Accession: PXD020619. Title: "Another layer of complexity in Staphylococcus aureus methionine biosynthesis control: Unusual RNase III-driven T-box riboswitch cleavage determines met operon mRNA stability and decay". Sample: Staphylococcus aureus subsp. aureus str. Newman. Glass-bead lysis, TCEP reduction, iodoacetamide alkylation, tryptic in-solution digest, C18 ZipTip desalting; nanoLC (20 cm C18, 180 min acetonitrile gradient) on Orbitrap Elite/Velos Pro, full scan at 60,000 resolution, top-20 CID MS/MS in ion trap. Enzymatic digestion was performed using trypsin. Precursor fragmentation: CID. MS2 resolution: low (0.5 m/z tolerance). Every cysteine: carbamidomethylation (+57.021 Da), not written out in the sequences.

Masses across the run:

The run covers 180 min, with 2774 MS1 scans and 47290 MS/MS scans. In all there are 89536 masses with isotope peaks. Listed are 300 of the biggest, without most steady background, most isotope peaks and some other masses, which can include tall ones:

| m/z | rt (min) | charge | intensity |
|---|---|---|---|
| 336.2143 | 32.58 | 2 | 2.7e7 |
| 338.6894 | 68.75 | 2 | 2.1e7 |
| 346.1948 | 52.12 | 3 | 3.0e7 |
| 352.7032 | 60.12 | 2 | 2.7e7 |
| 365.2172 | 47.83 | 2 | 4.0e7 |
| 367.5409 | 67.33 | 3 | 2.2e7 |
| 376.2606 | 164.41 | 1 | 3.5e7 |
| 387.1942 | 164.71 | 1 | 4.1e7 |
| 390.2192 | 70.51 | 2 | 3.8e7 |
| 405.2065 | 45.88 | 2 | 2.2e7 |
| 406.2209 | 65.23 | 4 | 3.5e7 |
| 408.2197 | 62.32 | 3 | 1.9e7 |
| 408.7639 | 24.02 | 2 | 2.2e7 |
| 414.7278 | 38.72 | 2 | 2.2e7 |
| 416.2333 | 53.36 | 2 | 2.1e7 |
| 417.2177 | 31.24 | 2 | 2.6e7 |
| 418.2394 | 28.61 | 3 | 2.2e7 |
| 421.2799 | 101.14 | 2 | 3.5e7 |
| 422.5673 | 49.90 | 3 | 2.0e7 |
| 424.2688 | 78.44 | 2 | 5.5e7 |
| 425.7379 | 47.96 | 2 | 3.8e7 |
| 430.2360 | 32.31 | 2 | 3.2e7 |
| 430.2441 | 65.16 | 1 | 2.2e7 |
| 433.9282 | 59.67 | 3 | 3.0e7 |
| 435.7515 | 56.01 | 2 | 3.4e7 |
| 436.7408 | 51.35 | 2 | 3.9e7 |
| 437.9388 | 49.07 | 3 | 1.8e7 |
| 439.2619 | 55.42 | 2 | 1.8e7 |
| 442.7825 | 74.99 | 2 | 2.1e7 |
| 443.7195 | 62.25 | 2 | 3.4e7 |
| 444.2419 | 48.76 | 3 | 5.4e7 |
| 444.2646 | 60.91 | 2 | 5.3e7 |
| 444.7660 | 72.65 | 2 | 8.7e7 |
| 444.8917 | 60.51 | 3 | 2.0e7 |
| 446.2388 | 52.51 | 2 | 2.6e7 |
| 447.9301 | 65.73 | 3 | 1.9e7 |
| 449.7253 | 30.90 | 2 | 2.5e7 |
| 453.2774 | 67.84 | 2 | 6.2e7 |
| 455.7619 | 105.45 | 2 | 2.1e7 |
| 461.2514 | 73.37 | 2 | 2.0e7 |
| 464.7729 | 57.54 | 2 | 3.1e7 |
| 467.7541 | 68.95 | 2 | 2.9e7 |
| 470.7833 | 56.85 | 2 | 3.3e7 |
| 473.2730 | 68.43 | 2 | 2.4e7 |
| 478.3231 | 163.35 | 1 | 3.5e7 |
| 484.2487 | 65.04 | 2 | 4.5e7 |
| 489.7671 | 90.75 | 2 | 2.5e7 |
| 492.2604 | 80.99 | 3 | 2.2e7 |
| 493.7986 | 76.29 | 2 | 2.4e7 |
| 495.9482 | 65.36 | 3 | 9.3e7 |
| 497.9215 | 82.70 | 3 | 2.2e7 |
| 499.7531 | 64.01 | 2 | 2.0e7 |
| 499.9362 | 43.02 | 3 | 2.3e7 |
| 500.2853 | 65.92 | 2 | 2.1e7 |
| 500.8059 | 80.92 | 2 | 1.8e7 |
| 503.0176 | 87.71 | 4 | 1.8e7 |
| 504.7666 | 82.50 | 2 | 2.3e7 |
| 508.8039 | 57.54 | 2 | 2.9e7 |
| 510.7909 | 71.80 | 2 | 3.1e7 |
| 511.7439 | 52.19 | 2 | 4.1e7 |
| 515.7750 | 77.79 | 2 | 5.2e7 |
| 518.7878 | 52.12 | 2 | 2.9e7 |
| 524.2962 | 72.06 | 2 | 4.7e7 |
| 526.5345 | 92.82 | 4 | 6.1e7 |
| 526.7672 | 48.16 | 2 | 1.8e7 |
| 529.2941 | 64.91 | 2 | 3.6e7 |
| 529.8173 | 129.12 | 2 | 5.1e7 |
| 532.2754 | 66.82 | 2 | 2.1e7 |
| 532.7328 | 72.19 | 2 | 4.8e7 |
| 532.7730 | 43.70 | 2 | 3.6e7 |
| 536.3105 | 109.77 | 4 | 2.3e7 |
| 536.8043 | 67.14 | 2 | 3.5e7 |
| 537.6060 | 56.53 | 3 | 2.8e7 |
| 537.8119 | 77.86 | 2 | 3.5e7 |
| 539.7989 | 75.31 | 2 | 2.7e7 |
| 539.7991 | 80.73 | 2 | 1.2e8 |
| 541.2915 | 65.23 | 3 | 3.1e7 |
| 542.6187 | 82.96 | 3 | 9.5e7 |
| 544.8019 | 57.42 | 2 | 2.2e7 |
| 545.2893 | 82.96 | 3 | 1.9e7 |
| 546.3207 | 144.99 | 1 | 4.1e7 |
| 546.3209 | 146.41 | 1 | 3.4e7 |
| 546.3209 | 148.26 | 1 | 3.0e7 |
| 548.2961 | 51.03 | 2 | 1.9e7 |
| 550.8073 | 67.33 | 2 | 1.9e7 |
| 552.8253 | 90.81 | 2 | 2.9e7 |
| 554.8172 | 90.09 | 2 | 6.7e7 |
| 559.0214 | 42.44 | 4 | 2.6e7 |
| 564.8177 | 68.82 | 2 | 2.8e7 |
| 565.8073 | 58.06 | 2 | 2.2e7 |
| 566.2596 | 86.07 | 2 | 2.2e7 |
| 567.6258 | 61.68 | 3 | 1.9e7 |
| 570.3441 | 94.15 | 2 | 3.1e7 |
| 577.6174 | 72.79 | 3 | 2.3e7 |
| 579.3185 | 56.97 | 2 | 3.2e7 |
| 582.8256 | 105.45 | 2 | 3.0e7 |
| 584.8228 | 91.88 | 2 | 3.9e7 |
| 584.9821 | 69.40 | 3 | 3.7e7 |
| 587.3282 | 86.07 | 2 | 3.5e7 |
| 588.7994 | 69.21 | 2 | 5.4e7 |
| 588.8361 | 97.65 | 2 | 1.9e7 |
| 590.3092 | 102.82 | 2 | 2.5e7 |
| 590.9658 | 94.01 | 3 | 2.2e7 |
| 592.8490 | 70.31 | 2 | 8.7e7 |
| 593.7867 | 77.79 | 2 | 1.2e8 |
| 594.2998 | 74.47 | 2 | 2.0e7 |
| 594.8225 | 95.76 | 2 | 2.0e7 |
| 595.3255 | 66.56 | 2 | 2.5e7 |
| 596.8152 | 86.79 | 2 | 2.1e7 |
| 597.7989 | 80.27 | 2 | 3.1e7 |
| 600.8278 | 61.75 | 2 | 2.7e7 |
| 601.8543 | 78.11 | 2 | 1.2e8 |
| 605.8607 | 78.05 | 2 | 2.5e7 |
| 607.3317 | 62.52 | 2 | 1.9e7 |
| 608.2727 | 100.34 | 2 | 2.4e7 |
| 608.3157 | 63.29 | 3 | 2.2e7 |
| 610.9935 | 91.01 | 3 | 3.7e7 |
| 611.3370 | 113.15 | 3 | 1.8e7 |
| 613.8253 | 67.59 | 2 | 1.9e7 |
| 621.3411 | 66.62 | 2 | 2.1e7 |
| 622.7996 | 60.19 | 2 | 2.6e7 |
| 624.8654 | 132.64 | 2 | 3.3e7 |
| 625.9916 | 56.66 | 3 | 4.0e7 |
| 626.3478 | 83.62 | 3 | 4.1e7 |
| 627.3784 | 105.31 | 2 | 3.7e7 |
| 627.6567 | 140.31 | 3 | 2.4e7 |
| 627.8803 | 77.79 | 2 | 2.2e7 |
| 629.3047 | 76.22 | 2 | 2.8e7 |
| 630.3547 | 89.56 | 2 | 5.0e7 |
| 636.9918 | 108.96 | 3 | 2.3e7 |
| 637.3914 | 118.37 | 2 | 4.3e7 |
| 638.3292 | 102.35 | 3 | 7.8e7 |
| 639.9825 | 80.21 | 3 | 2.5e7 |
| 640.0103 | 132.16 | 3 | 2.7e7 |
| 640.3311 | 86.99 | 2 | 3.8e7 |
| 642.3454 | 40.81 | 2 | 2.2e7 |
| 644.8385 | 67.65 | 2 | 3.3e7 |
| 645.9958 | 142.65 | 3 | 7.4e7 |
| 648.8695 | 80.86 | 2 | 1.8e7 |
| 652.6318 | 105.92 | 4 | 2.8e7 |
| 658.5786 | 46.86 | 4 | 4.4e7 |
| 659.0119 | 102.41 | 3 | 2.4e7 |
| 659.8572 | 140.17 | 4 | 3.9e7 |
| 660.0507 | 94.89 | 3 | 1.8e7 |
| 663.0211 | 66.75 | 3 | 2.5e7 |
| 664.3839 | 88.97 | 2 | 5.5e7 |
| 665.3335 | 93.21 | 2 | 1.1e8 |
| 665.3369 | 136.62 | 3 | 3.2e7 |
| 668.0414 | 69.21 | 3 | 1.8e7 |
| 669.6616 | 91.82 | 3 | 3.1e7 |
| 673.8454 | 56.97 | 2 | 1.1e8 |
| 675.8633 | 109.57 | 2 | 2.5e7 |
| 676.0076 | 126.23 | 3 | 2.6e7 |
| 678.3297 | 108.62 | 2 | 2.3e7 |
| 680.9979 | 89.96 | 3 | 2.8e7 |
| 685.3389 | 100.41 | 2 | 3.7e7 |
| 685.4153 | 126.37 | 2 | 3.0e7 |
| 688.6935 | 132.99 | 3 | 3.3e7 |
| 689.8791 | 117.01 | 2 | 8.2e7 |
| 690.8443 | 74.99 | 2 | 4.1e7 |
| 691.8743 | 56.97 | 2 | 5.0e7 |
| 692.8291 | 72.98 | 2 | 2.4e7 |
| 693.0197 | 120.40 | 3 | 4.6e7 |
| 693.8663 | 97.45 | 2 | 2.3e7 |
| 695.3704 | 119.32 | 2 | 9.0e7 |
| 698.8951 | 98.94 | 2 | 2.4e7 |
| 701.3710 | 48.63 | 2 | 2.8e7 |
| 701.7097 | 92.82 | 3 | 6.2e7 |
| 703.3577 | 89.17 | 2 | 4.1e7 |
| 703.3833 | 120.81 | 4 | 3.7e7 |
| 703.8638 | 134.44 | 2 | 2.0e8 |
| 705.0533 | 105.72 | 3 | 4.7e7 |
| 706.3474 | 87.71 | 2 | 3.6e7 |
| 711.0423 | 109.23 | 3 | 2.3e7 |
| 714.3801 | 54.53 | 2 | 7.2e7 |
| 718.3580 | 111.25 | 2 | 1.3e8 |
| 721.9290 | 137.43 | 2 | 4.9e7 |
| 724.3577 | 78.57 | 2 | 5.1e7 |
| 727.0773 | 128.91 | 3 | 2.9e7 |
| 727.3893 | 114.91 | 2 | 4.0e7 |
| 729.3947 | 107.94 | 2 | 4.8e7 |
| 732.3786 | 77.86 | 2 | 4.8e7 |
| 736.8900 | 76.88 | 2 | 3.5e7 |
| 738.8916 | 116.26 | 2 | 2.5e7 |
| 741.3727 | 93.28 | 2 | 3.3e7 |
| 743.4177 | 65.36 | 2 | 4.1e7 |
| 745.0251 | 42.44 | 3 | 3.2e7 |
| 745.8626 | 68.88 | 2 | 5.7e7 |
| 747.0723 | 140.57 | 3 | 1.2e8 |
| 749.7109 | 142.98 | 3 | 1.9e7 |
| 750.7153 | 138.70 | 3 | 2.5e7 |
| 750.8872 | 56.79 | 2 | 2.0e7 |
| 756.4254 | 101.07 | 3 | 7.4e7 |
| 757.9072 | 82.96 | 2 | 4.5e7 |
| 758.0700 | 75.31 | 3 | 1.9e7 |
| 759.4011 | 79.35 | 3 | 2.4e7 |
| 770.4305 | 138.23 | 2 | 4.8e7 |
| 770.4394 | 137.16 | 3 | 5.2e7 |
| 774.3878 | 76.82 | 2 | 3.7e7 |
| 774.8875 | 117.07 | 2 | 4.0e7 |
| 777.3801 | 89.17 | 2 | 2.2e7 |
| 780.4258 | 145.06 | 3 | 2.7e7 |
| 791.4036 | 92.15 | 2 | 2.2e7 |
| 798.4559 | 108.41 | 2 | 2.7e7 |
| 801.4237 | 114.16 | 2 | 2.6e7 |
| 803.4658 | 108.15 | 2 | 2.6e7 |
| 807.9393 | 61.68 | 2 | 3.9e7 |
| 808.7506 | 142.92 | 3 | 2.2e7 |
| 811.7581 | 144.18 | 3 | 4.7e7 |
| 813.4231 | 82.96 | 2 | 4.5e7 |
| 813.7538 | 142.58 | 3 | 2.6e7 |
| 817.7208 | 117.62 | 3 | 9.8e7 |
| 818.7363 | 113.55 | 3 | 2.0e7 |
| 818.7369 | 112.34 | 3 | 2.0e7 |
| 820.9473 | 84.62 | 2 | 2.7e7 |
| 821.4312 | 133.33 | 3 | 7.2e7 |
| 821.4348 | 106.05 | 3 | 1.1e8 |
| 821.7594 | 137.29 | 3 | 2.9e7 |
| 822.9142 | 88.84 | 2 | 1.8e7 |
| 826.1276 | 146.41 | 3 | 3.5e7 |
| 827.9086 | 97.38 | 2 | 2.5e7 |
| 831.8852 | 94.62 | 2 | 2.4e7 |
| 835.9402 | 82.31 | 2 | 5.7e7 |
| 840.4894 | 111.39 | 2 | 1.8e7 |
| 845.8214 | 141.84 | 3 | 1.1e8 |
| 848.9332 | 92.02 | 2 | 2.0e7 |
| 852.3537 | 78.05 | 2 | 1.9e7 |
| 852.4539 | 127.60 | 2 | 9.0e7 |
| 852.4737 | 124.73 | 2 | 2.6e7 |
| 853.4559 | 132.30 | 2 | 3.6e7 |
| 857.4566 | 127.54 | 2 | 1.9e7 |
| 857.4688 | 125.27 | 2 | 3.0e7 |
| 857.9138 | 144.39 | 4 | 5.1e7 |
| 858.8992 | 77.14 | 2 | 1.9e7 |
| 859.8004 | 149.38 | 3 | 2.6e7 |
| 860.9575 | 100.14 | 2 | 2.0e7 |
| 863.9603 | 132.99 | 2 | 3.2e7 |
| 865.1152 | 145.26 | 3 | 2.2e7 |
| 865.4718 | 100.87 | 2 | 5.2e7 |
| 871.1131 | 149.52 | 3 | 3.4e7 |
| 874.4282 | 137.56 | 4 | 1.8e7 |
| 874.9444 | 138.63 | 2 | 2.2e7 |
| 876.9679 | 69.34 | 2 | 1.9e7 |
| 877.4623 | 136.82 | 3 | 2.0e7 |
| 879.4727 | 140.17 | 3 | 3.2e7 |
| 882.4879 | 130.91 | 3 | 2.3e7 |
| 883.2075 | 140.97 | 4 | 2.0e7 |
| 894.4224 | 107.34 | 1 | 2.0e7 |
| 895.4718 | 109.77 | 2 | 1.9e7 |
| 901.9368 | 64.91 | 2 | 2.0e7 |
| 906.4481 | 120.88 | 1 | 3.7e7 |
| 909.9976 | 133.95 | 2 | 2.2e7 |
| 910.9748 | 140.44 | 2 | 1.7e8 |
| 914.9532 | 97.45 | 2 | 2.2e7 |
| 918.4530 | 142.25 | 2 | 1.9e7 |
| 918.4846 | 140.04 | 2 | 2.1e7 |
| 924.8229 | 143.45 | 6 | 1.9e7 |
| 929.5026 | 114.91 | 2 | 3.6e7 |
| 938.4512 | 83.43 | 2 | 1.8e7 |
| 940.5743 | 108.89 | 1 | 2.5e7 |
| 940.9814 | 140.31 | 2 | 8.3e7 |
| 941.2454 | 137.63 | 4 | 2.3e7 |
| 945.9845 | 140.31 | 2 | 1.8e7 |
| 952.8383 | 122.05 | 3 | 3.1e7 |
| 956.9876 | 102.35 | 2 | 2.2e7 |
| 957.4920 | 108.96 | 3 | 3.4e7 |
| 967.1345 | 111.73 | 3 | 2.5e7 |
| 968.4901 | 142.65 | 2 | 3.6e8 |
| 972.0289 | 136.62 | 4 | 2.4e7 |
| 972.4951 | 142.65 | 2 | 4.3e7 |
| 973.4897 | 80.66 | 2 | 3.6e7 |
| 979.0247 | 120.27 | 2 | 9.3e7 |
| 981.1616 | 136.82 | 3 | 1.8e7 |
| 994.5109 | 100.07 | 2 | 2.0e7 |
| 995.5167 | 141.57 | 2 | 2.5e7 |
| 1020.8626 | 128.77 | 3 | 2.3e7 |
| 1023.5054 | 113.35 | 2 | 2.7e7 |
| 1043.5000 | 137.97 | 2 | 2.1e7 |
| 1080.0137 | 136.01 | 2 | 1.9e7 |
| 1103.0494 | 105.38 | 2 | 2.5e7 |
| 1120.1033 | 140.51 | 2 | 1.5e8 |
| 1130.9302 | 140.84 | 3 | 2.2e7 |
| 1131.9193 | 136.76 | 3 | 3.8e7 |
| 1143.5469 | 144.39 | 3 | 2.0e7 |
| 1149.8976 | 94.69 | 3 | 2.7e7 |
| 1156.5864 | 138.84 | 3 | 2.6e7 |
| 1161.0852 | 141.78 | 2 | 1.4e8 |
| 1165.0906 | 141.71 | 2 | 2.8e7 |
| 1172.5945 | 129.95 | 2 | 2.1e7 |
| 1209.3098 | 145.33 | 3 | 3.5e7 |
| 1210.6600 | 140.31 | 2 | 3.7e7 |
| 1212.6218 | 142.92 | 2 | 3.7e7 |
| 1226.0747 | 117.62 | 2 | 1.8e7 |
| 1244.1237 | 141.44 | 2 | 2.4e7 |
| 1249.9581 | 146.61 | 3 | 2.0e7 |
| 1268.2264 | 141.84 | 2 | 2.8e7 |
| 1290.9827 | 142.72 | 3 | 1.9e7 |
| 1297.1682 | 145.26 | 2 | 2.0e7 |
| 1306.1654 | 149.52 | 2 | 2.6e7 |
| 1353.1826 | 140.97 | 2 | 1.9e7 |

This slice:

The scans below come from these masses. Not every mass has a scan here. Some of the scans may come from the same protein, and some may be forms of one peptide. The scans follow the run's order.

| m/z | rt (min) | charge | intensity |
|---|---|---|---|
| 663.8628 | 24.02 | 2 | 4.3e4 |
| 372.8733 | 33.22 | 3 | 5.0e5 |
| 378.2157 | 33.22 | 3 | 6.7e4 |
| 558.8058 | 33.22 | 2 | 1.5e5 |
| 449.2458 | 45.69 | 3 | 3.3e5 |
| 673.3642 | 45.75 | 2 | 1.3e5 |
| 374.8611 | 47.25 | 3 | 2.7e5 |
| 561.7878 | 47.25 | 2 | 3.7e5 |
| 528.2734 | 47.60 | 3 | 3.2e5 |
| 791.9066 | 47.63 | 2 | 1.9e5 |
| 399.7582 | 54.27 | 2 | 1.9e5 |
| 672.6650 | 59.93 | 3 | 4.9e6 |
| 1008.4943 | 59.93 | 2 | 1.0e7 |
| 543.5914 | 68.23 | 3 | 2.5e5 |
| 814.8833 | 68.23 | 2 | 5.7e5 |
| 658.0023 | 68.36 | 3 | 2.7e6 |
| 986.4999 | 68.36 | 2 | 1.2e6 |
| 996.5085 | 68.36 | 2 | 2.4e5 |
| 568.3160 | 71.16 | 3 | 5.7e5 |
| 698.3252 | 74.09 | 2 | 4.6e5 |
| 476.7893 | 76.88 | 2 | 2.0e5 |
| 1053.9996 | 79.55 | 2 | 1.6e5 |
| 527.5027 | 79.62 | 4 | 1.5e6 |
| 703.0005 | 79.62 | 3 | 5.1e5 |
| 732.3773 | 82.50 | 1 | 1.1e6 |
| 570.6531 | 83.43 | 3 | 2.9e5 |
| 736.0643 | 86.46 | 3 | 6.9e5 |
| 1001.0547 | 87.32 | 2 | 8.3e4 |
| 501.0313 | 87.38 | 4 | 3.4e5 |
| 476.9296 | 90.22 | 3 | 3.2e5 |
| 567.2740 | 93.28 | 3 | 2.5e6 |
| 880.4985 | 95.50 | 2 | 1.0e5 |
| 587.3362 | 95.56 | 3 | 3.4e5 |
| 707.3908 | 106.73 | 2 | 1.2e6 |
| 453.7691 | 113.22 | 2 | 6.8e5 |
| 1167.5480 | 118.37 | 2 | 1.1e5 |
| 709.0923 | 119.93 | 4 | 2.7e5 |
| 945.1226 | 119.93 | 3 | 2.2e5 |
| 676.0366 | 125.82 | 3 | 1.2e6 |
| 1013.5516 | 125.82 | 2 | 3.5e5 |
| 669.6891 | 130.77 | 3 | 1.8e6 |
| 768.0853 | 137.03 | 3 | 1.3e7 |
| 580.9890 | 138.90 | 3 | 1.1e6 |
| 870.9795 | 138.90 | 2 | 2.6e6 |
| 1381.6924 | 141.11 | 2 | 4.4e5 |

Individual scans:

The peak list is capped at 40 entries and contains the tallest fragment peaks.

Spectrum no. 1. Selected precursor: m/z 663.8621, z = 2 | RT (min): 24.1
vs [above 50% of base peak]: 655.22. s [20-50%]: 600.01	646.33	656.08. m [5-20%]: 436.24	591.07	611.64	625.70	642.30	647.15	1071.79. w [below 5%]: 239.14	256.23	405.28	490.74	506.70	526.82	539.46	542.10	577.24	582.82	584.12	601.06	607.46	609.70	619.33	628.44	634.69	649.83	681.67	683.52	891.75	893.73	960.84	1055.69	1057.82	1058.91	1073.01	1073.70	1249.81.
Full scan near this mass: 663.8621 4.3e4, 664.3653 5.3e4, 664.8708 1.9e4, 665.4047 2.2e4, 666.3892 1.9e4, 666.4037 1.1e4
Sequence: no peptide assigned

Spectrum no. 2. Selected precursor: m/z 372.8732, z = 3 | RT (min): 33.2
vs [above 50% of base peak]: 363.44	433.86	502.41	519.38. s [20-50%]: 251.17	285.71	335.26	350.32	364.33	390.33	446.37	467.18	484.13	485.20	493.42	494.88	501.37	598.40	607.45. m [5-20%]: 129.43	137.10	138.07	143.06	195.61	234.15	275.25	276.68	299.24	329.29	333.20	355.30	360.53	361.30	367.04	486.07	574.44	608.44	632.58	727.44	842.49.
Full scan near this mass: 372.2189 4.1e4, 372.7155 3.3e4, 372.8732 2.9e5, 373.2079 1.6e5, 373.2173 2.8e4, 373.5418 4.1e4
Sequence: IHSFIEDKK
Posterior probability: 99%
Assigned peaks:
ion	m/z
b4-H2O^2+ or b2-NH3	234.15
b2	251.17
y2	275.25
y8^3+	335.26
b6-H2O^2+	355.30
p-H2O^3+	367.04
y3	390.33
y7^2+	433.86
y4-H2O	501.37
y8^2+	502.41
y4	519.38
b5	598.40
b6	727.44
b7	842.49

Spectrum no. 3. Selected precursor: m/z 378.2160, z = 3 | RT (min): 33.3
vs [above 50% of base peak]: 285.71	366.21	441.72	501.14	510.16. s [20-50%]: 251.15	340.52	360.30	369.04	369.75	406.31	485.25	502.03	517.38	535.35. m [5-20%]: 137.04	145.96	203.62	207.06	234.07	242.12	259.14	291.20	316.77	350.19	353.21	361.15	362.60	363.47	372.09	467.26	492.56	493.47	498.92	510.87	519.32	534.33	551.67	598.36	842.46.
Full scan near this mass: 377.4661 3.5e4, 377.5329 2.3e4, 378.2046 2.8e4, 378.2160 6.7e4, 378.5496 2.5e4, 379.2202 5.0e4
Against scan 2, this peptide measures about 16.03 Da heavier. Shared peaks include scan 2's b2, b5 and b7. Shifted by that mass, divided by the ion's charge: that scan's y2 to 291.20, y3 to 406.31, y4 to 535.35, y7^2+ to 441.72, y8^2+ to 510.16.
Sequence: IHSFIEDK[Label:13C(6)15N(2)]K[Label:13C(6)15N(2)]
Posterior probability: 99%
Assigned peaks:
ion	m/z
y3^2+	203.62
b2	251.15
y4-H2O^2+	259.14
y2	291.20
y8^3+	340.52
y3	406.31
y7^2+	441.72
b4-H2O	467.26
b4	485.25
y8^2+	510.16
y4	535.35
b5	598.36
b7	842.46

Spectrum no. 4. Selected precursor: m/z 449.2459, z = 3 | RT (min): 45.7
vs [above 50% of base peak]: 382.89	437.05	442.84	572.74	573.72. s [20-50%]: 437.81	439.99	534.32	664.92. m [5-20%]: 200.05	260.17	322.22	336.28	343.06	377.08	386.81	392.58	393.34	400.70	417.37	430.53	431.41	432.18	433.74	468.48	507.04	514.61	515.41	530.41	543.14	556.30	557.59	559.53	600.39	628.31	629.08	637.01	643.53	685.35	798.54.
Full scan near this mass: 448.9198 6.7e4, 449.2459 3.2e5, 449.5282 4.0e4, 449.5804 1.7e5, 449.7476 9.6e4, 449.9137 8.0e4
Sequence: QAPNYEIINRK
Posterior probability: 99%
Assigned peaks:
ion	m/z
b2	200.05
y5^2+	322.22
b6-H2O^2+	343.06
y9^3+	382.89
y6^2+	386.81
y3	417.37
y7^2+	468.48
y4	530.41
b5-H2O	556.30
y9^2+	573.72
y5	643.53
b6-H2O	685.35

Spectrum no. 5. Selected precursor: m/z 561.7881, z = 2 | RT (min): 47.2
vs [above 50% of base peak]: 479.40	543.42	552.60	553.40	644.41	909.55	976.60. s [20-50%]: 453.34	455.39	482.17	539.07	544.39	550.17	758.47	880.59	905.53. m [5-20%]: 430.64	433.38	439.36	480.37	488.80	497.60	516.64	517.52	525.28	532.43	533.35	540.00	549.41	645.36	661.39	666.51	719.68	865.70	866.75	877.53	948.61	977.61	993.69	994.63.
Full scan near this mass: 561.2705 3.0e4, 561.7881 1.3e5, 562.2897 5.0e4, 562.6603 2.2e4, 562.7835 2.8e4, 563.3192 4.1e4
Sequence: GRPFADNFAK
Posterior probability: 99%
Assigned peaks:
ion	m/z
y8^2+	455.39
y4	479.40
y4 13C	480.37
y9^2+	533.35
p-H2O^2+	552.60
b6	644.41
b6 13C	645.36
b7	758.47
a8	877.53
b8	905.53
y8	909.55
b9	976.60
b9 13C	977.61

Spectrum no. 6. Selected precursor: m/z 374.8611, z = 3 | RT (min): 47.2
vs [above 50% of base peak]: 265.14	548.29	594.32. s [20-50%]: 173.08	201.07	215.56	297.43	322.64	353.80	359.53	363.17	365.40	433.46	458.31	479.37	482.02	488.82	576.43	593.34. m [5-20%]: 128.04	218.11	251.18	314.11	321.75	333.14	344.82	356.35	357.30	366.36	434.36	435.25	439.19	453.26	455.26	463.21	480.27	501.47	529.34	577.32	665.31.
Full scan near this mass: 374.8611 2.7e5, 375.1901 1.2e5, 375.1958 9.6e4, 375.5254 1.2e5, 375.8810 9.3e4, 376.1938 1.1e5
Sequence: GRPFADNFAK
Posterior probability: 99%
Assigned peaks:
ion	m/z
y2	218.11
b5^2+	265.14
y5^2+	297.43
b6^2+	322.64
y6^2+	333.14
y9^3+	356.35
y3	365.40
b8^2+	453.26
y8^2+	455.26
b4	458.31
y4	479.37
b9^2+	488.82
b5	529.34
y5	594.32
y6	665.31

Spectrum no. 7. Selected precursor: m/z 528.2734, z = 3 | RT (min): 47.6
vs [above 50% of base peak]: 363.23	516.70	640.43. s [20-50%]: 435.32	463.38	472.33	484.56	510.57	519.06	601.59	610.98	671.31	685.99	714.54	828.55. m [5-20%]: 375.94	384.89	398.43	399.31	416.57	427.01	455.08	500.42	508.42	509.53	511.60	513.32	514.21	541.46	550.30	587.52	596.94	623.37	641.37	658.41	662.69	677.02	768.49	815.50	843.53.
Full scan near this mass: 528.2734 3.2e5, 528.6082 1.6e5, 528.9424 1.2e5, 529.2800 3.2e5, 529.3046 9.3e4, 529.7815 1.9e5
Sequence: IKLETETQNYSTR
Posterior probability: 99%
Assigned peaks:
ion	m/z
y3	363.23
y6^2+	384.89
y7^2+	435.32
b8-H2O^2+	463.38
b8^2+	472.33
b4	484.56
y9^2+	550.30
b10^2+	610.98
y5-NH3	623.37
y5	640.43
y5 13C	641.37
y11^2+	671.31
b6	714.54
y6	768.49
b7	815.50

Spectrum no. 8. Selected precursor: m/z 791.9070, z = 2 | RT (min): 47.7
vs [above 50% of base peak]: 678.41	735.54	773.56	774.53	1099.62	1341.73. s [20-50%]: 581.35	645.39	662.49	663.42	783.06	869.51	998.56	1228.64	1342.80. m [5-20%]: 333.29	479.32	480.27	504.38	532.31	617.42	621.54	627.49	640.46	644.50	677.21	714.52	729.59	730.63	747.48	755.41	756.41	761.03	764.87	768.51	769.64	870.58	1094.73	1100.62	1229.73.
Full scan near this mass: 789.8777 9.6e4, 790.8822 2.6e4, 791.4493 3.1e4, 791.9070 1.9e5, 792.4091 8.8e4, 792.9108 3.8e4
Same neutral mass as scan 7, at another charge and at about the same time. The peaks in common include that scan's b6, y5 and y6.
Sequence: IKLETETQNYSTR
Posterior probability: 99%
Assigned peaks:
ion	m/z
y5	640.46
y11-H2O^2+	662.49
b6	714.52
y12^2+	735.54
y6	768.51
y6 13C	769.64
p-H2O^2+	783.06
y7	869.51
y7 13C	870.58
y8	998.56
y9	1099.62
y9 13C	1100.62
y10	1228.64
y10 13C	1229.73
y11	1341.73
y11 13C	1342.80

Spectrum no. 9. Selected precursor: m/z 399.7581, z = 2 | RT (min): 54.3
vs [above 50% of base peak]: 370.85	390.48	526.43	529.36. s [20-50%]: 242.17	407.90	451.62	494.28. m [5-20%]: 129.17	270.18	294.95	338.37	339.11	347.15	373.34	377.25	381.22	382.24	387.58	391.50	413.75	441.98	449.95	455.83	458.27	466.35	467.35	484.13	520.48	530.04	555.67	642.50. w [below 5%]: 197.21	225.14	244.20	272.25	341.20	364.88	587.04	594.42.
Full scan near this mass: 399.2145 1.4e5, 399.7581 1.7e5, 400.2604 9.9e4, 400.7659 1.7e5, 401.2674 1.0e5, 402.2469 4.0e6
Sequence: QLVTLPK
Posterior probability: 75%
Assigned peaks:
ion	m/z
y1-H2O	129.17
b2-NH3	225.14
b2	242.17
y2	244.20
y3-H2O	339.11
b3	341.20
p-H2O^2+	390.48
y4	458.27

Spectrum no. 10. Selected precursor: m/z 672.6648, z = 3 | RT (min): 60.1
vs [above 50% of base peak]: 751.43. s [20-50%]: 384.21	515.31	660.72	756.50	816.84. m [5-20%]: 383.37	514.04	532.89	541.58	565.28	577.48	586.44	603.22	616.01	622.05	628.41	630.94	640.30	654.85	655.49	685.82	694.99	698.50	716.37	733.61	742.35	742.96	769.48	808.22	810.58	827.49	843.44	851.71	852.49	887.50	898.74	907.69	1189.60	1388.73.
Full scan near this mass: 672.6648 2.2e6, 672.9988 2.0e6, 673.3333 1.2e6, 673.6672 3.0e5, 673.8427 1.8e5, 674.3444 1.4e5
Sequence: LSNGNTAGATGSSAAQIMAQR[Label:13C(6)15N(4)]
Posterior probability: 90%
Assigned peaks:
ion	m/z
y3	384.21
y4	515.31
y11^2+	565.28
b14-H2O^2+	586.44
y12^2+	616.01
b15-H2O^2+	622.05
y5	628.41
b15^2+	630.94
b7-H2O	640.30
b16-H2O^2+	685.82
b16^2+	694.99
b8-NH3	698.50
b17-H2O^2+	742.35
b17^2+	751.43
y6	756.50
b9-NH3	769.48
b18^2+	816.84
y7	827.49
y18^2+	851.71
b19^2+	852.49
b10	887.50
b20-H2O^2+	907.69
b14	1189.60
b16	1388.73

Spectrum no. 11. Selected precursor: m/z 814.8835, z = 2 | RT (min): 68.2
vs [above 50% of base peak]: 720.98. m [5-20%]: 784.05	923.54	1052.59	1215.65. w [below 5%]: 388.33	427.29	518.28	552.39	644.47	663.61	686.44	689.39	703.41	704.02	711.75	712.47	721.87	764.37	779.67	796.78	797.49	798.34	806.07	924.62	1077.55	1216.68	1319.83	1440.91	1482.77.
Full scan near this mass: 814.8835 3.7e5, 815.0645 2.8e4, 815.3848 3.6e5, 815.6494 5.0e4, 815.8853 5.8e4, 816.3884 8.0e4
Sequence: TSPQYESFHELYK
Posterior probability: 99%
Assigned peaks:
ion	m/z
y4	552.39
y11^2+	720.98
y12^2+	764.37
y8	1052.59
b9	1077.55
y9	1215.65
y9 13C	1216.68
b12	1482.77

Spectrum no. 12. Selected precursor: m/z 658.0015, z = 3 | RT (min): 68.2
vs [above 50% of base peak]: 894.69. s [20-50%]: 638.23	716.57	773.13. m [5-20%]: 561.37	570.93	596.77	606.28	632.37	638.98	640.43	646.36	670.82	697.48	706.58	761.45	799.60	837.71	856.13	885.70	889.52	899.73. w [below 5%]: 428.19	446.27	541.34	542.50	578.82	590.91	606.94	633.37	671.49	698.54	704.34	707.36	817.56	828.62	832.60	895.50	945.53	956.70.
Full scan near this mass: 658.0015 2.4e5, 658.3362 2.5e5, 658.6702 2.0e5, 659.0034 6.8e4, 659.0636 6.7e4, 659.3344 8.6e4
Sequence: AINEIRPGMTGAEADAISR
Posterior probability: 99%
Assigned peaks:
ion	m/z
b4	428.19
y4	446.27
b5	541.34
b10^2+	542.50
y5	561.37
b11^2+	570.93
y17^3+	596.77
b12^2+	606.28
y6	632.37
y6 13C	633.37
y13^2+	638.23
b13^2+	670.82
b6	697.48
b6 13C	698.54
b14^2+	706.58
y14^2+	716.57
y7	761.45
y15^2+	773.13
b16^2+	799.60
y8	832.60
y16^2+	837.71
b17^2+	856.13
y17-H2O^2+	885.70
y9	889.52
y17^2+	894.69
b18^2+	899.73

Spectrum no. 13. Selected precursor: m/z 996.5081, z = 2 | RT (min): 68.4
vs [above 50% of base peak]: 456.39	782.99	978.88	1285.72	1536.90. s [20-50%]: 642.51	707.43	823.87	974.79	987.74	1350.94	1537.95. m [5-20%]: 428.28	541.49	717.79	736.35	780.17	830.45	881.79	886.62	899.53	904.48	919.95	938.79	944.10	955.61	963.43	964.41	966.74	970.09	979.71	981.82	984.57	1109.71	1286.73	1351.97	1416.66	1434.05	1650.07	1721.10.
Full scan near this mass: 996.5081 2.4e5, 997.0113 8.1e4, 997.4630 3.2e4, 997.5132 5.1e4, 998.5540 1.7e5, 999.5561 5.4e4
Against scan 12, this peptide measures about 20.02 Da heavier. Recurring here: that scan's b4 and b5. Moved by the same mass, divided by the ion's charge: that scan's y15^2+ to 782.99.
Sequence: AINEIR[Label:13C(6)15N(4)]PGMTGAEADAISR[Label:13C(6)15N(4)]
Posterior probability: 90%
Assigned peaks:
ion	m/z
b4	428.28
y4	456.39
b5	541.49
y6	642.51
b6	707.43
y15^2+	782.99
y9	899.53
b9-H2O	974.79
p-H2O^2+	987.74
y13	1285.72
y13 13C	1286.73
b13	1350.94
b13 13C	1351.97
b15	1536.90
b15 13C	1537.95
b17	1721.10

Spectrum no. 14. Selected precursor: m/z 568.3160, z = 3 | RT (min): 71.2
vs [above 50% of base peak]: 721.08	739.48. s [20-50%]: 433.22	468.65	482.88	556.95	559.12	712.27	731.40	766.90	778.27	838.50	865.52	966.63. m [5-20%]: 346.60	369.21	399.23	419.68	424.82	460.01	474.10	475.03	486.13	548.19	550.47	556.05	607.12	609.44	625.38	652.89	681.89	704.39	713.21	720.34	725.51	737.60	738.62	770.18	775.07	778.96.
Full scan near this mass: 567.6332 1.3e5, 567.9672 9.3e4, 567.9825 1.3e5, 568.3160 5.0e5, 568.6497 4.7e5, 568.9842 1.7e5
Sequence: FDK[Label:13C(6)15N(2)]PIQQVNEELVK[Label:13C(6)15N(2)]
Posterior probability: 99%
Assigned peaks:
ion	m/z
b3	399.23
b7^2+	433.22
b8^2+	482.88
y9^2+	548.19
b5	609.44
y5	625.38
y11^2+	652.89
y12^2+	721.08
b12^2+	725.51
b6	737.60
y6	739.48
b13^2+	775.07
y13^2+	778.27
y7	838.50
b7	865.52
y8	966.63

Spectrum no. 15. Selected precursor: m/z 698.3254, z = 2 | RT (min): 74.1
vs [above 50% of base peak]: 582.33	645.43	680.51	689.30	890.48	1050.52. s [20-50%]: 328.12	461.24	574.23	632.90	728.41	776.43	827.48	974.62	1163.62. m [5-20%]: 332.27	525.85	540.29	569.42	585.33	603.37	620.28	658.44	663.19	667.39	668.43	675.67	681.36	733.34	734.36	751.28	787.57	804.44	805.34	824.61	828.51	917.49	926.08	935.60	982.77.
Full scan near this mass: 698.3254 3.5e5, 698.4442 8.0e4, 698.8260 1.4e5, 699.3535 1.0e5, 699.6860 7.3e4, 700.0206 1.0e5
Sequence: MTICNMAIEGGAK
Posterior probability: 99%
Assigned peaks:
ion	m/z
b3-H2O	328.12
y4	332.27
y5	461.24
y10^2+	525.85
y6	574.23
y11^2+	582.33
b5-NH3	603.37
b5	620.28
y12^2+	632.90
y7	645.43
p-H2O^2+	689.30
b6-H2O	733.34
b6-NH3	734.36
b6	751.28
y8	776.43
b7-H2O	804.44
y9	890.48
b8-H2O	917.49
b8	935.60
y10	1050.52
y11	1163.62

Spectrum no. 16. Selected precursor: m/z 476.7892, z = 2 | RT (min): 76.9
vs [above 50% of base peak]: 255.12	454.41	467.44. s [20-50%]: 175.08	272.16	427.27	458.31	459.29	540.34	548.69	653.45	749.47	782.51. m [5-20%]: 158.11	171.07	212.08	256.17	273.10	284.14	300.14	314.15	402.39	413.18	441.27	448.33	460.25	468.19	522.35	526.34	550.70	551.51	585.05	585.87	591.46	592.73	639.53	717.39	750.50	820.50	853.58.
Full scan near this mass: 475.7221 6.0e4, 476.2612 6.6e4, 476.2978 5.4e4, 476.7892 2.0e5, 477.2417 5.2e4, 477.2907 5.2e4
Sequence: VAELLLER[Label:13C(6)15N(4)]
Posterior probability: 99%
Assigned peaks:
ion	m/z
b2	171.07
a3	272.16
b3	300.14
y2	314.15
b4	413.18
y3	427.27
p-H2O^2+	467.44
y4-H2O	522.35
b5	526.34
y4	540.34
b6	639.53
y5	653.45
y6	782.51
y7	853.58

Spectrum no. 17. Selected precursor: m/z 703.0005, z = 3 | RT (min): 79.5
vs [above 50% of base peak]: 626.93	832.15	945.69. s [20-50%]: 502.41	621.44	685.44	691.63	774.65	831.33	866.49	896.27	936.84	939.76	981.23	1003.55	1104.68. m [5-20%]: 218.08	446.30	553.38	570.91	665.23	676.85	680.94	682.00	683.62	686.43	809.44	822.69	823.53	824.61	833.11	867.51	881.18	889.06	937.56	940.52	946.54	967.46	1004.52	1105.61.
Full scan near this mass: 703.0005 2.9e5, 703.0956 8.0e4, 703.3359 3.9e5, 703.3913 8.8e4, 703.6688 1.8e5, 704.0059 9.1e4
Sequence: NDSKDFFLHHGFTDVEAK
Posterior probability: 99%
Assigned peaks:
ion	m/z
y2	218.08
y4	446.30
y9^2+	502.41
y10^2+	570.91
b10^2+	621.44
y16^3+	626.93
y17^3+	665.23
y13^2+	774.65
y7	809.44
b14^2+	831.33
y14^2+	832.15
y8	866.49
y8 13C	867.51
b15^2+	881.18
y15^2+	896.27
y16^2+	939.76
b16^2+	945.69
b8	967.46
b17^2+	981.23
y9	1003.55
y9 13C	1004.52
b9	1104.68
b9 13C	1105.61

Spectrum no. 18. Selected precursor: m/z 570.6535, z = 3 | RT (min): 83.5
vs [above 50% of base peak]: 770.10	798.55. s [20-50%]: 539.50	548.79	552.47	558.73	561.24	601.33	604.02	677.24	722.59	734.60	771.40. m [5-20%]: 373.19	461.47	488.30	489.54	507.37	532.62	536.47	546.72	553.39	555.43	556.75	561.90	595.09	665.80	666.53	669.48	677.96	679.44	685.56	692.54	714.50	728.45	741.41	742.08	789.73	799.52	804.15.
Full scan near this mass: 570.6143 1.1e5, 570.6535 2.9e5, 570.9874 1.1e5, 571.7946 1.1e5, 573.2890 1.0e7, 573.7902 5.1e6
Sequence: EKLNIVNQGLLDPEK
Posterior probability: 99%
Assigned peaks:
ion	m/z
y3	373.19
y4	488.30
y9^2+	507.37
b10^2+	555.43
y10^2+	556.75
y5	601.33
b12^2+ or a6	669.48
b6-H2O	679.44
y6	714.50
y7	771.40

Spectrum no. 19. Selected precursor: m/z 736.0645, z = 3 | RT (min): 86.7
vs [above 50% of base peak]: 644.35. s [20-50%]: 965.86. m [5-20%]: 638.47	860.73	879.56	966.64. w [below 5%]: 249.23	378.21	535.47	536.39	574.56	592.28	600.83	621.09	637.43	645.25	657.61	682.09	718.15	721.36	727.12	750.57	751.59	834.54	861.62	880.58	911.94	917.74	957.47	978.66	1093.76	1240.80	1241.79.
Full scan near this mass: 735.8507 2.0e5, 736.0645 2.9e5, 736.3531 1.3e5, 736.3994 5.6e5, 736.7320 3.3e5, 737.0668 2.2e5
Sequence: YIPLTEKDKQEMLQTIGAK
Posterior probability: 60%
Assigned peaks:
ion	m/z
y17^3+	644.35
y15^2+	860.73
y17^2+	965.86

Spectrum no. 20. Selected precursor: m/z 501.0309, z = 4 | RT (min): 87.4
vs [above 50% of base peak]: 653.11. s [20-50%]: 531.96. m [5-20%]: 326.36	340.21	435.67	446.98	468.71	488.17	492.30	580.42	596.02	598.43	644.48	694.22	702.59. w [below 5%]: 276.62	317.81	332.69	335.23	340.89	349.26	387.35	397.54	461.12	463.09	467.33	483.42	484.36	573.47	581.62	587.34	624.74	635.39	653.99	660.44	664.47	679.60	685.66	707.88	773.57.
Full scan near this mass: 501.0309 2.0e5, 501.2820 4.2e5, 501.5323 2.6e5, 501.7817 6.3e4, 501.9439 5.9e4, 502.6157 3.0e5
Sequence: EKLNIVNQGLLDPEKYK
Posterior probability: 99%
Assigned peaks:
ion	m/z
y11^3+	435.67
b4-H2O	467.33
y9^2+	531.96
b5-H2O	580.42
b5-H2O 13C	581.62
y10^2+	596.02
b5	598.43
y11^2+	653.11
y12^2+	702.59

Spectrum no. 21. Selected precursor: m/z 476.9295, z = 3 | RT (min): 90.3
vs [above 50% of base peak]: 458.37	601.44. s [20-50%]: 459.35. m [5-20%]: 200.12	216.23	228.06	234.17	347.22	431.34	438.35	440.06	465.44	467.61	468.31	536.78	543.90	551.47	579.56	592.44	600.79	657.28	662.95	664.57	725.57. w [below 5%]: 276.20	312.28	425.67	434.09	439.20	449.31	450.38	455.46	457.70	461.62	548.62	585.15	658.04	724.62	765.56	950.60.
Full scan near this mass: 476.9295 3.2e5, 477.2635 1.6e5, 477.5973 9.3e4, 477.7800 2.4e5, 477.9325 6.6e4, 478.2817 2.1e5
Sequence: NIEGHDVLLWK[Label:13C(6)15N(2)]P
Posterior probability: 99%
Assigned peaks:
ion	m/z
a2	200.12
y3	438.35
y9^2+	536.78
y4	551.47
y10-H2O^2+	592.44
y10^2+	601.44
y5	664.57
b7	765.56

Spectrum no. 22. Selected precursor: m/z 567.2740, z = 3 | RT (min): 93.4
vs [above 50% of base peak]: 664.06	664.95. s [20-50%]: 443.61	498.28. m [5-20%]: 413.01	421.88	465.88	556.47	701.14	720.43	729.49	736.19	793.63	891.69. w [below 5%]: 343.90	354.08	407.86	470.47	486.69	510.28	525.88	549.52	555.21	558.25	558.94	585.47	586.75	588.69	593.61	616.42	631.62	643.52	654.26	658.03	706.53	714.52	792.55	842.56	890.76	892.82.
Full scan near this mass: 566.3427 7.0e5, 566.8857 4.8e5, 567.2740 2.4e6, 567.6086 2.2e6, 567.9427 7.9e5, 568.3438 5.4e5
Sequence: unidentified

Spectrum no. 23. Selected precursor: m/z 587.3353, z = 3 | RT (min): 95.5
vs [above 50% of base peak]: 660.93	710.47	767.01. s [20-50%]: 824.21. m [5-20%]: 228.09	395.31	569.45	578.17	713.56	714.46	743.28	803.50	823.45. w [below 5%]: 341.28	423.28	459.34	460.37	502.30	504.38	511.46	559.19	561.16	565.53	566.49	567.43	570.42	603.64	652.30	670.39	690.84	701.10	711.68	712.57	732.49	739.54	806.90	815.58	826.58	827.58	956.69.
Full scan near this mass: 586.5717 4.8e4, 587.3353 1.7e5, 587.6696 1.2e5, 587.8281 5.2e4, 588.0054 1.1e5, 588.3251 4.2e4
Sequence: LNIVNQGLLDPEK[Label:13C(6)15N(2)]YK[Label:13C(6)15N(2)]
Posterior probability: 99%
Assigned peaks:
ion	m/z
b2	228.09
b4-NH3	423.28
y8^2+	511.46
y11^2+	660.93
y12^2+	710.47
b7	739.54
y13^2+	767.01
b14^2+	803.50
y14^2+	824.21

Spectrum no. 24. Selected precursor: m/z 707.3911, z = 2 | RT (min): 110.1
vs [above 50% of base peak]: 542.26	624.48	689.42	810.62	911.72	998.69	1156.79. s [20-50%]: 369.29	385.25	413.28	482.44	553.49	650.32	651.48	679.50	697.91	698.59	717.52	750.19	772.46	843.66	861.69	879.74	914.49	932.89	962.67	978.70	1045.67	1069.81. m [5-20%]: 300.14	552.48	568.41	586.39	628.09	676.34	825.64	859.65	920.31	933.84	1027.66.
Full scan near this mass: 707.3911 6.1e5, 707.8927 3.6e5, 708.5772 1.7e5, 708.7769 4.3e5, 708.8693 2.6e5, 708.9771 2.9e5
Sequence: TGVSASTWAAIIAR[Label:13C(6)15N(4)]
Posterior probability: 99%
Assigned peaks:
ion	m/z
y3	369.29
y4	482.44
y5	553.49
b7-H2O	586.39
y6	624.48
p-H2O^2+	698.59
b8-H2O	772.46
y7	810.62
y8	911.72
b10-H2O	914.49
y9	998.69
b11-H2O	1027.66
b11	1045.67
y10	1069.81
y11	1156.79

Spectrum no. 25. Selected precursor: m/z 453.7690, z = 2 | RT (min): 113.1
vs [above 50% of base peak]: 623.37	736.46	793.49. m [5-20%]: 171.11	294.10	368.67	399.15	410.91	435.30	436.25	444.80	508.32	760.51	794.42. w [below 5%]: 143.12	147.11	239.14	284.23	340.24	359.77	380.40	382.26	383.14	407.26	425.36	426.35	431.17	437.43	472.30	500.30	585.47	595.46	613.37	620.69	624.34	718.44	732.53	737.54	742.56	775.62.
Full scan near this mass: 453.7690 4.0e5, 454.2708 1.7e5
Sequence: LGLDTIFK
Posterior probability: 99%
Assigned peaks:
ion	m/z
a2	143.12
y1	147.11
b2	171.11
b3	284.23
y2	294.10
y6-H2O^2+	359.77
y6^2+	368.67
b4	399.15
y3	407.26
p-H2O^2+	444.80
b5	500.30
y4	508.32
a6	585.47
b6-H2O	595.46
b6	613.37
y5	623.37
y5 13C	624.34
y6	736.46
y6 13C	737.54
b7-H2O	742.56
b7	760.51
y7	793.49
y7 13C	794.42

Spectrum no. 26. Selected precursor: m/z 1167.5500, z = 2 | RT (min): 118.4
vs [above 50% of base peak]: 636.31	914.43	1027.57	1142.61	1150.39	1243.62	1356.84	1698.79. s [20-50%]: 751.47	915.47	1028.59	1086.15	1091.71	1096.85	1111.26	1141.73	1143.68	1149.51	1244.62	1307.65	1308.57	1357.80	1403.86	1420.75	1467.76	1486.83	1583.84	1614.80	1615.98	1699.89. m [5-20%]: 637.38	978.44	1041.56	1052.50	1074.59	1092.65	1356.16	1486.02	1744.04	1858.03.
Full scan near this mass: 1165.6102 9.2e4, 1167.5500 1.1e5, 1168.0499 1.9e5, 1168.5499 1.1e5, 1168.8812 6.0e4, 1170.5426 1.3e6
Sequence: YKNANEEELTDIYDFVQSR
Posterior probability: 99%
Assigned peaks:
ion	m/z
y5	636.31
y5 13C	637.38
y6	751.47
y7	914.43
y7 13C	915.47
b8	978.44
y8	1027.57
y8 13C	1028.59
b9-NH3	1074.59
y18^2+	1086.15
b9	1091.71
b9 13C	1092.65
y9	1142.61
y9 13C	1143.68
y10	1243.62
y10 13C	1244.62
b11	1307.65
b11 13C	1308.57
y11	1356.84
y11 13C	1357.80
b12	1420.75
y12-H2O	1467.76
b13	1583.84
y13	1614.80
y13 13C	1615.98
b14	1698.79
b14 13C	1699.89
y14	1744.04
y15	1858.03

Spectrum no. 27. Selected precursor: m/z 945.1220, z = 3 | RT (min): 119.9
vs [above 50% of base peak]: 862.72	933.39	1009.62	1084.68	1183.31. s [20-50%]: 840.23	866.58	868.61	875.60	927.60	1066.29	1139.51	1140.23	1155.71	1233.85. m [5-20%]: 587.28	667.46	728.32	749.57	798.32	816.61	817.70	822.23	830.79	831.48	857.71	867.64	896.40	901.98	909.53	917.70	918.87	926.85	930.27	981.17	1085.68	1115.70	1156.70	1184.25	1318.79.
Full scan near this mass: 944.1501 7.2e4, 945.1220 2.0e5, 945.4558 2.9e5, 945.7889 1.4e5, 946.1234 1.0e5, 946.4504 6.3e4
Sequence: ETHTSFLGAGVYDHYAPSVVDAMISR[Label:13C(6)15N(4)]
Posterior probability: 90%
Assigned peaks:
ion	m/z
y5	587.28
y19-H2O^3+	667.46
y13^2+	728.32
b14-H2O^2+	749.57
b7-H2O	798.32
b7	816.61
b15^2+	840.23
b16-H2O^2+	866.58
y24^3+	868.61
b16^2+	875.60
y18^2+	981.17
y19^2+	1009.62
y20^2+	1066.29
y10	1084.68
y10 13C	1085.68
y21^2+	1139.51
y11	1155.71
y11 13C	1156.70
y22^2+	1183.31
y23^2+	1233.85
y12	1318.79

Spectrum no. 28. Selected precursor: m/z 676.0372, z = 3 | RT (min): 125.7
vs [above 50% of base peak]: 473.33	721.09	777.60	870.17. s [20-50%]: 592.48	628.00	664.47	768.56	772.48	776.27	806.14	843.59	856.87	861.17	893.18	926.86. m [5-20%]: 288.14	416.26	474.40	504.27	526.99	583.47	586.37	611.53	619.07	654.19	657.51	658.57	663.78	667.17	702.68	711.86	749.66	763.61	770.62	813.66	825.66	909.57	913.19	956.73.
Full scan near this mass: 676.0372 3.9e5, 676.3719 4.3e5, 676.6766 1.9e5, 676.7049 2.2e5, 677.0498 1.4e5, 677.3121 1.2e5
Sequence: ERLSPSEVTAIADALGQLR
Posterior probability: 99%
Assigned peaks:
ion	m/z
y2	288.14
y3	416.26
y4	473.33
y4 13C	474.40
b10-H2O^2+	526.99
b11-H2O^2+ or b5	583.47
y5	586.37
b11^2+	592.48
b12-H2O^2+	619.07
b12^2+	628.00
y6	657.51
b14-H2O^2+	711.86
b14^2+	721.09
b15-H2O^2+	768.56
y7	772.48
b15^2+	777.60
b16^2+	806.14
y8	843.59
b17-H2O^2+	861.17
b17^2+	870.17
b18^2+	926.86
y9	956.73

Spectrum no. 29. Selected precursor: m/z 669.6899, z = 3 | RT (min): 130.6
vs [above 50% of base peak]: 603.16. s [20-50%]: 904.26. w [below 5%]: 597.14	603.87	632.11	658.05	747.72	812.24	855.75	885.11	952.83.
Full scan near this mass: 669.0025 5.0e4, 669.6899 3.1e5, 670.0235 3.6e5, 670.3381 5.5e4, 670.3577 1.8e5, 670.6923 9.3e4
Sequence: LSPSEVTAIADALGQLRHE
Posterior probability: 60%
Assigned peaks:
ion	m/z
y17^3+	603.16
y18^3+	632.11
y14^2+	747.72
y16^2+	855.75
y17^2+	904.26

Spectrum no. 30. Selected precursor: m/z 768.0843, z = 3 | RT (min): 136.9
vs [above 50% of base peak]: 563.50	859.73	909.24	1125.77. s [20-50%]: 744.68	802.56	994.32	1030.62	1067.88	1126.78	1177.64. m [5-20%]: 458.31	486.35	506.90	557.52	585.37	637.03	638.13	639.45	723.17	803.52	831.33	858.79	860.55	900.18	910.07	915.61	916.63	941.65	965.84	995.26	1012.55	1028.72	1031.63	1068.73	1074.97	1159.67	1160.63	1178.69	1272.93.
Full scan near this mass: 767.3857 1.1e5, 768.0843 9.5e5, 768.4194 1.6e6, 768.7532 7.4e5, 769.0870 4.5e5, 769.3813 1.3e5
Sequence: not identified

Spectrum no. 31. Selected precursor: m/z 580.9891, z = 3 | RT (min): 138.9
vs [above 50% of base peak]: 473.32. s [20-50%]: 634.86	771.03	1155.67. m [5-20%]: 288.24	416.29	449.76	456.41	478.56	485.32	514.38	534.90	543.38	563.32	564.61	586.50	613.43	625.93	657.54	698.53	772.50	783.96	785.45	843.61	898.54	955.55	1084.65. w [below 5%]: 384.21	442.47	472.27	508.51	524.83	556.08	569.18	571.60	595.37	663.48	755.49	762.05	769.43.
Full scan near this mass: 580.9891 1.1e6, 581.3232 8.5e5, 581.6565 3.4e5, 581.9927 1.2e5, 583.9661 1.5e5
Compared with scan 28, the neutral mass is about 285.14 Da lighter. Shared peaks include that scan's y2, y3, y4, y5, y6, y7 and y8. Moved by the same mass, divided by the ion's charge: scan 28's b11^2+ to 449.76 (b9^2+ here), b12^2+ to 485.32 (b10^2+ here), b15^2+ to 634.86 (b13^2+ here), b16^2+ to 663.48 (b14^2+ here), b18^2+ to 783.96 (b16^2+ here).
Sequence: LSPSEVTAIADALGQLR
Posterior probability: 99%
Assigned peaks:
ion	m/z
y2	288.24
y3	416.29
b9^2+	449.76
y4-NH3	456.41
y4	473.32
b10^2+	485.32
b5 or y10^2+	514.38
y11-H2O^2+	556.08
y5	586.50
b6-H2O	595.37
b6	613.43
b13-H2O^2+	625.93
b13^2+	634.86
y6	657.54
b14^2+	663.48
y7-NH3	755.49
y15-H2O^2+	762.05
y15^2+	771.03
y7	772.50
b16^2+	783.96
b8	785.45
y8	843.61
b9	898.54
b11	1084.65
b12	1155.67

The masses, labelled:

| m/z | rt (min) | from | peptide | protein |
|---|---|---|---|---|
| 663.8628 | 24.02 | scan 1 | unassigned | - |
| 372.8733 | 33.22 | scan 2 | IHSFIEDKK | a variant or close relative of gcvPA |
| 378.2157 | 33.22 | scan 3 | IHSFIEDK[Label:13C(6)15N(2)]K[Label:13C(6)15N(2)] | a variant or close relative of gcvPA |
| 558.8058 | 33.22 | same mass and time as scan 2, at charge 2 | IHSFIEDKK | a variant or close relative of gcvPA |
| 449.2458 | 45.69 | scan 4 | QAPNYEIINRK | Proline dipeptidase (A0A0H3KCW8) |
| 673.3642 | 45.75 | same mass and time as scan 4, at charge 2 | QAPNYEIINRK | Proline dipeptidase (A0A0H3KCW8) |
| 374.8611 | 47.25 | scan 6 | GRPFADNFAK | leuC |
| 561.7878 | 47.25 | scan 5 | GRPFADNFAK | leuC |
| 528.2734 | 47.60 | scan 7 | IKLETETQNYSTR | rho |
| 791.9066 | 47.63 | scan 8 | IKLETETQNYSTR | rho |
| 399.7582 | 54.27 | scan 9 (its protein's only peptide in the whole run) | QLVTLPK (uncertain) | Uncharacterized protein (A0A0H3KA64), if the peptide is right (rests on one peptide) |
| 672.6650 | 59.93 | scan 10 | LSNGNTAGATGSSAAQIMAQR[Label:13C(6)15N(4)] | isaA |
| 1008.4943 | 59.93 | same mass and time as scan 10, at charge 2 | LSNGNTAGATGSSAAQIMAQR[Label:13C(6)15N(4)] | isaA |
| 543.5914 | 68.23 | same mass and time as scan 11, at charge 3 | TSPQYESFHELYK | rho |
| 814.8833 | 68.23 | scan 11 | TSPQYESFHELYK | rho |
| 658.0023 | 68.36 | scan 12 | AINEIRPGMTGAEADAISR | Proline dipeptidase (A0A0H3KCW8) |
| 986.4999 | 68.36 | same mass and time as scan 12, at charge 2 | AINEIRPGMTGAEADAISR | Proline dipeptidase (A0A0H3KCW8) |
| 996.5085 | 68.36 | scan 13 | AINEIR[Label:13C(6)15N(4)]PGMTGAEADAISR[Label:13C(6)15N(4)] | Proline dipeptidase (A0A0H3KCW8) |
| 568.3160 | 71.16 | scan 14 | FDK[Label:13C(6)15N(2)]PIQQVNEELVK[Label:13C(6)15N(2)] | gcvPA |
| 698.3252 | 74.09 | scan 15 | MTICNMAIEGGAK | leuC |
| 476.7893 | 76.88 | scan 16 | VAELLLER[Label:13C(6)15N(4)] | rho |
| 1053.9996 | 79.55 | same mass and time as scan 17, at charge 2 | NDSKDFFLHHGFTDVEAK | SAV1176 (or a close relative) |
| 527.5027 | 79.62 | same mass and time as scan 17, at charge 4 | NDSKDFFLHHGFTDVEAK | SAV1176 (or a close relative) |
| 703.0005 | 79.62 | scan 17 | NDSKDFFLHHGFTDVEAK | SAV1176 (or a close relative) |
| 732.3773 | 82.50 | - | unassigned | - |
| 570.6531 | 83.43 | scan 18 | EKLNIVNQGLLDPEK | SAV1880 |
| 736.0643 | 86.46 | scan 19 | YIPLTEKDKQEMLQTIGAK (uncertain) | gcvPA, if the peptide is right |
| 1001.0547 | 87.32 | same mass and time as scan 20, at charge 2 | EKLNIVNQGLLDPEKYK | SAV1880 |
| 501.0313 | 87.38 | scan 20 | EKLNIVNQGLLDPEKYK | SAV1880 |
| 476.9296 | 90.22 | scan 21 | NIEGHDVLLWK[Label:13C(6)15N(2)]P | SAV1176 (or a close relative) |
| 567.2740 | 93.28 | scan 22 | unassigned | - |
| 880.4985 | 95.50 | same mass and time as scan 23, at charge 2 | LNIVNQGLLDPEK[Label:13C(6)15N(2)]YK[Label:13C(6)15N(2)] | SAV1880 |
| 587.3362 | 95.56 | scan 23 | LNIVNQGLLDPEK[Label:13C(6)15N(2)]YK[Label:13C(6)15N(2)] | SAV1880 |
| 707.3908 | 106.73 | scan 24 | TGVSASTWAAIIAR[Label:13C(6)15N(4)] | isaA |
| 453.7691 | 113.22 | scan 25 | LGLDTIFK | leuC |
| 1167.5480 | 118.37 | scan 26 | YKNANEEELTDIYDFVQSR | SAV1880 |
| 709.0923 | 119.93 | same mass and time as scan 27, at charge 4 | ETHTSFLGAGVYDHYAPSVVDAMISR[Label:13C(6)15N(4)] | gcvPA |
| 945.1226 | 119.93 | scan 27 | ETHTSFLGAGVYDHYAPSVVDAMISR[Label:13C(6)15N(4)] | gcvPA |
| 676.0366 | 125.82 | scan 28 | ERLSPSEVTAIADALGQLR | SAV1880 |
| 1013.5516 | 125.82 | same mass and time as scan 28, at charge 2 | ERLSPSEVTAIADALGQLR | SAV1880 |
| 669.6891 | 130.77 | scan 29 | LSPSEVTAIADALGQLRHE (uncertain) | a variant or close relative of SAV1880, if the peptide is right |
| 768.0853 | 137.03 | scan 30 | unassigned | - |
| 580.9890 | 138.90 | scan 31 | LSPSEVTAIADALGQLR | SAV1880 |
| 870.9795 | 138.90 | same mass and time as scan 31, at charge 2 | LSPSEVTAIADALGQLR | SAV1880 |
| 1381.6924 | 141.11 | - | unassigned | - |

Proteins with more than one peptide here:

- Scans 2, 3, 14 and 27: 3 peptides of Probable glycine dehydrogenase (decarboxylating) subunit 1 (gcvPA, P64217) or of its close relatives. Scan 19 may belong here too.
- Scans 4, 12 and 13: 2 peptides of Proline dipeptidase (NWMN_1434, A0A0H3KCW8). These scans cover residues 62-72 and 250-268 of its 353 residues.
- Scans 5, 6, 15 and 25: 3 peptides of 3-isopropylmalate dehydratase large subunit (leuC, A6QIQ5). These scans cover residues 216-228, 244-253 and 378-385 of its 456 residues.
- Scans 7, 8, 11 and 16: 3 peptides of Transcription termination factor Rho (rho, A0A0H3KHZ8). These scans cover residues 7-19, 156-168 and 251-258 of its 438 residues.
- Scans 10 and 24: 2 peptides of Probable transglycosylase IsaA (isaA, A6QK59). These scans cover residues 148-182 of its 233 residues.
- Scans 17 and 21: 2 peptides of Uncharacterized N-acetyltransferase SAV1176 (SAV1176, Q931T2). These scans cover residues 117-146 of its 148 residues. Each could also come from a close relative.
- Scans 18, 20, 23, 26, 28 and 31: 6 peptides of UPF0435 protein SAV1880 (SAV1880, Q99T01). These scans cover residues 14-66 of its 68 residues. Scan 29 may belong here too.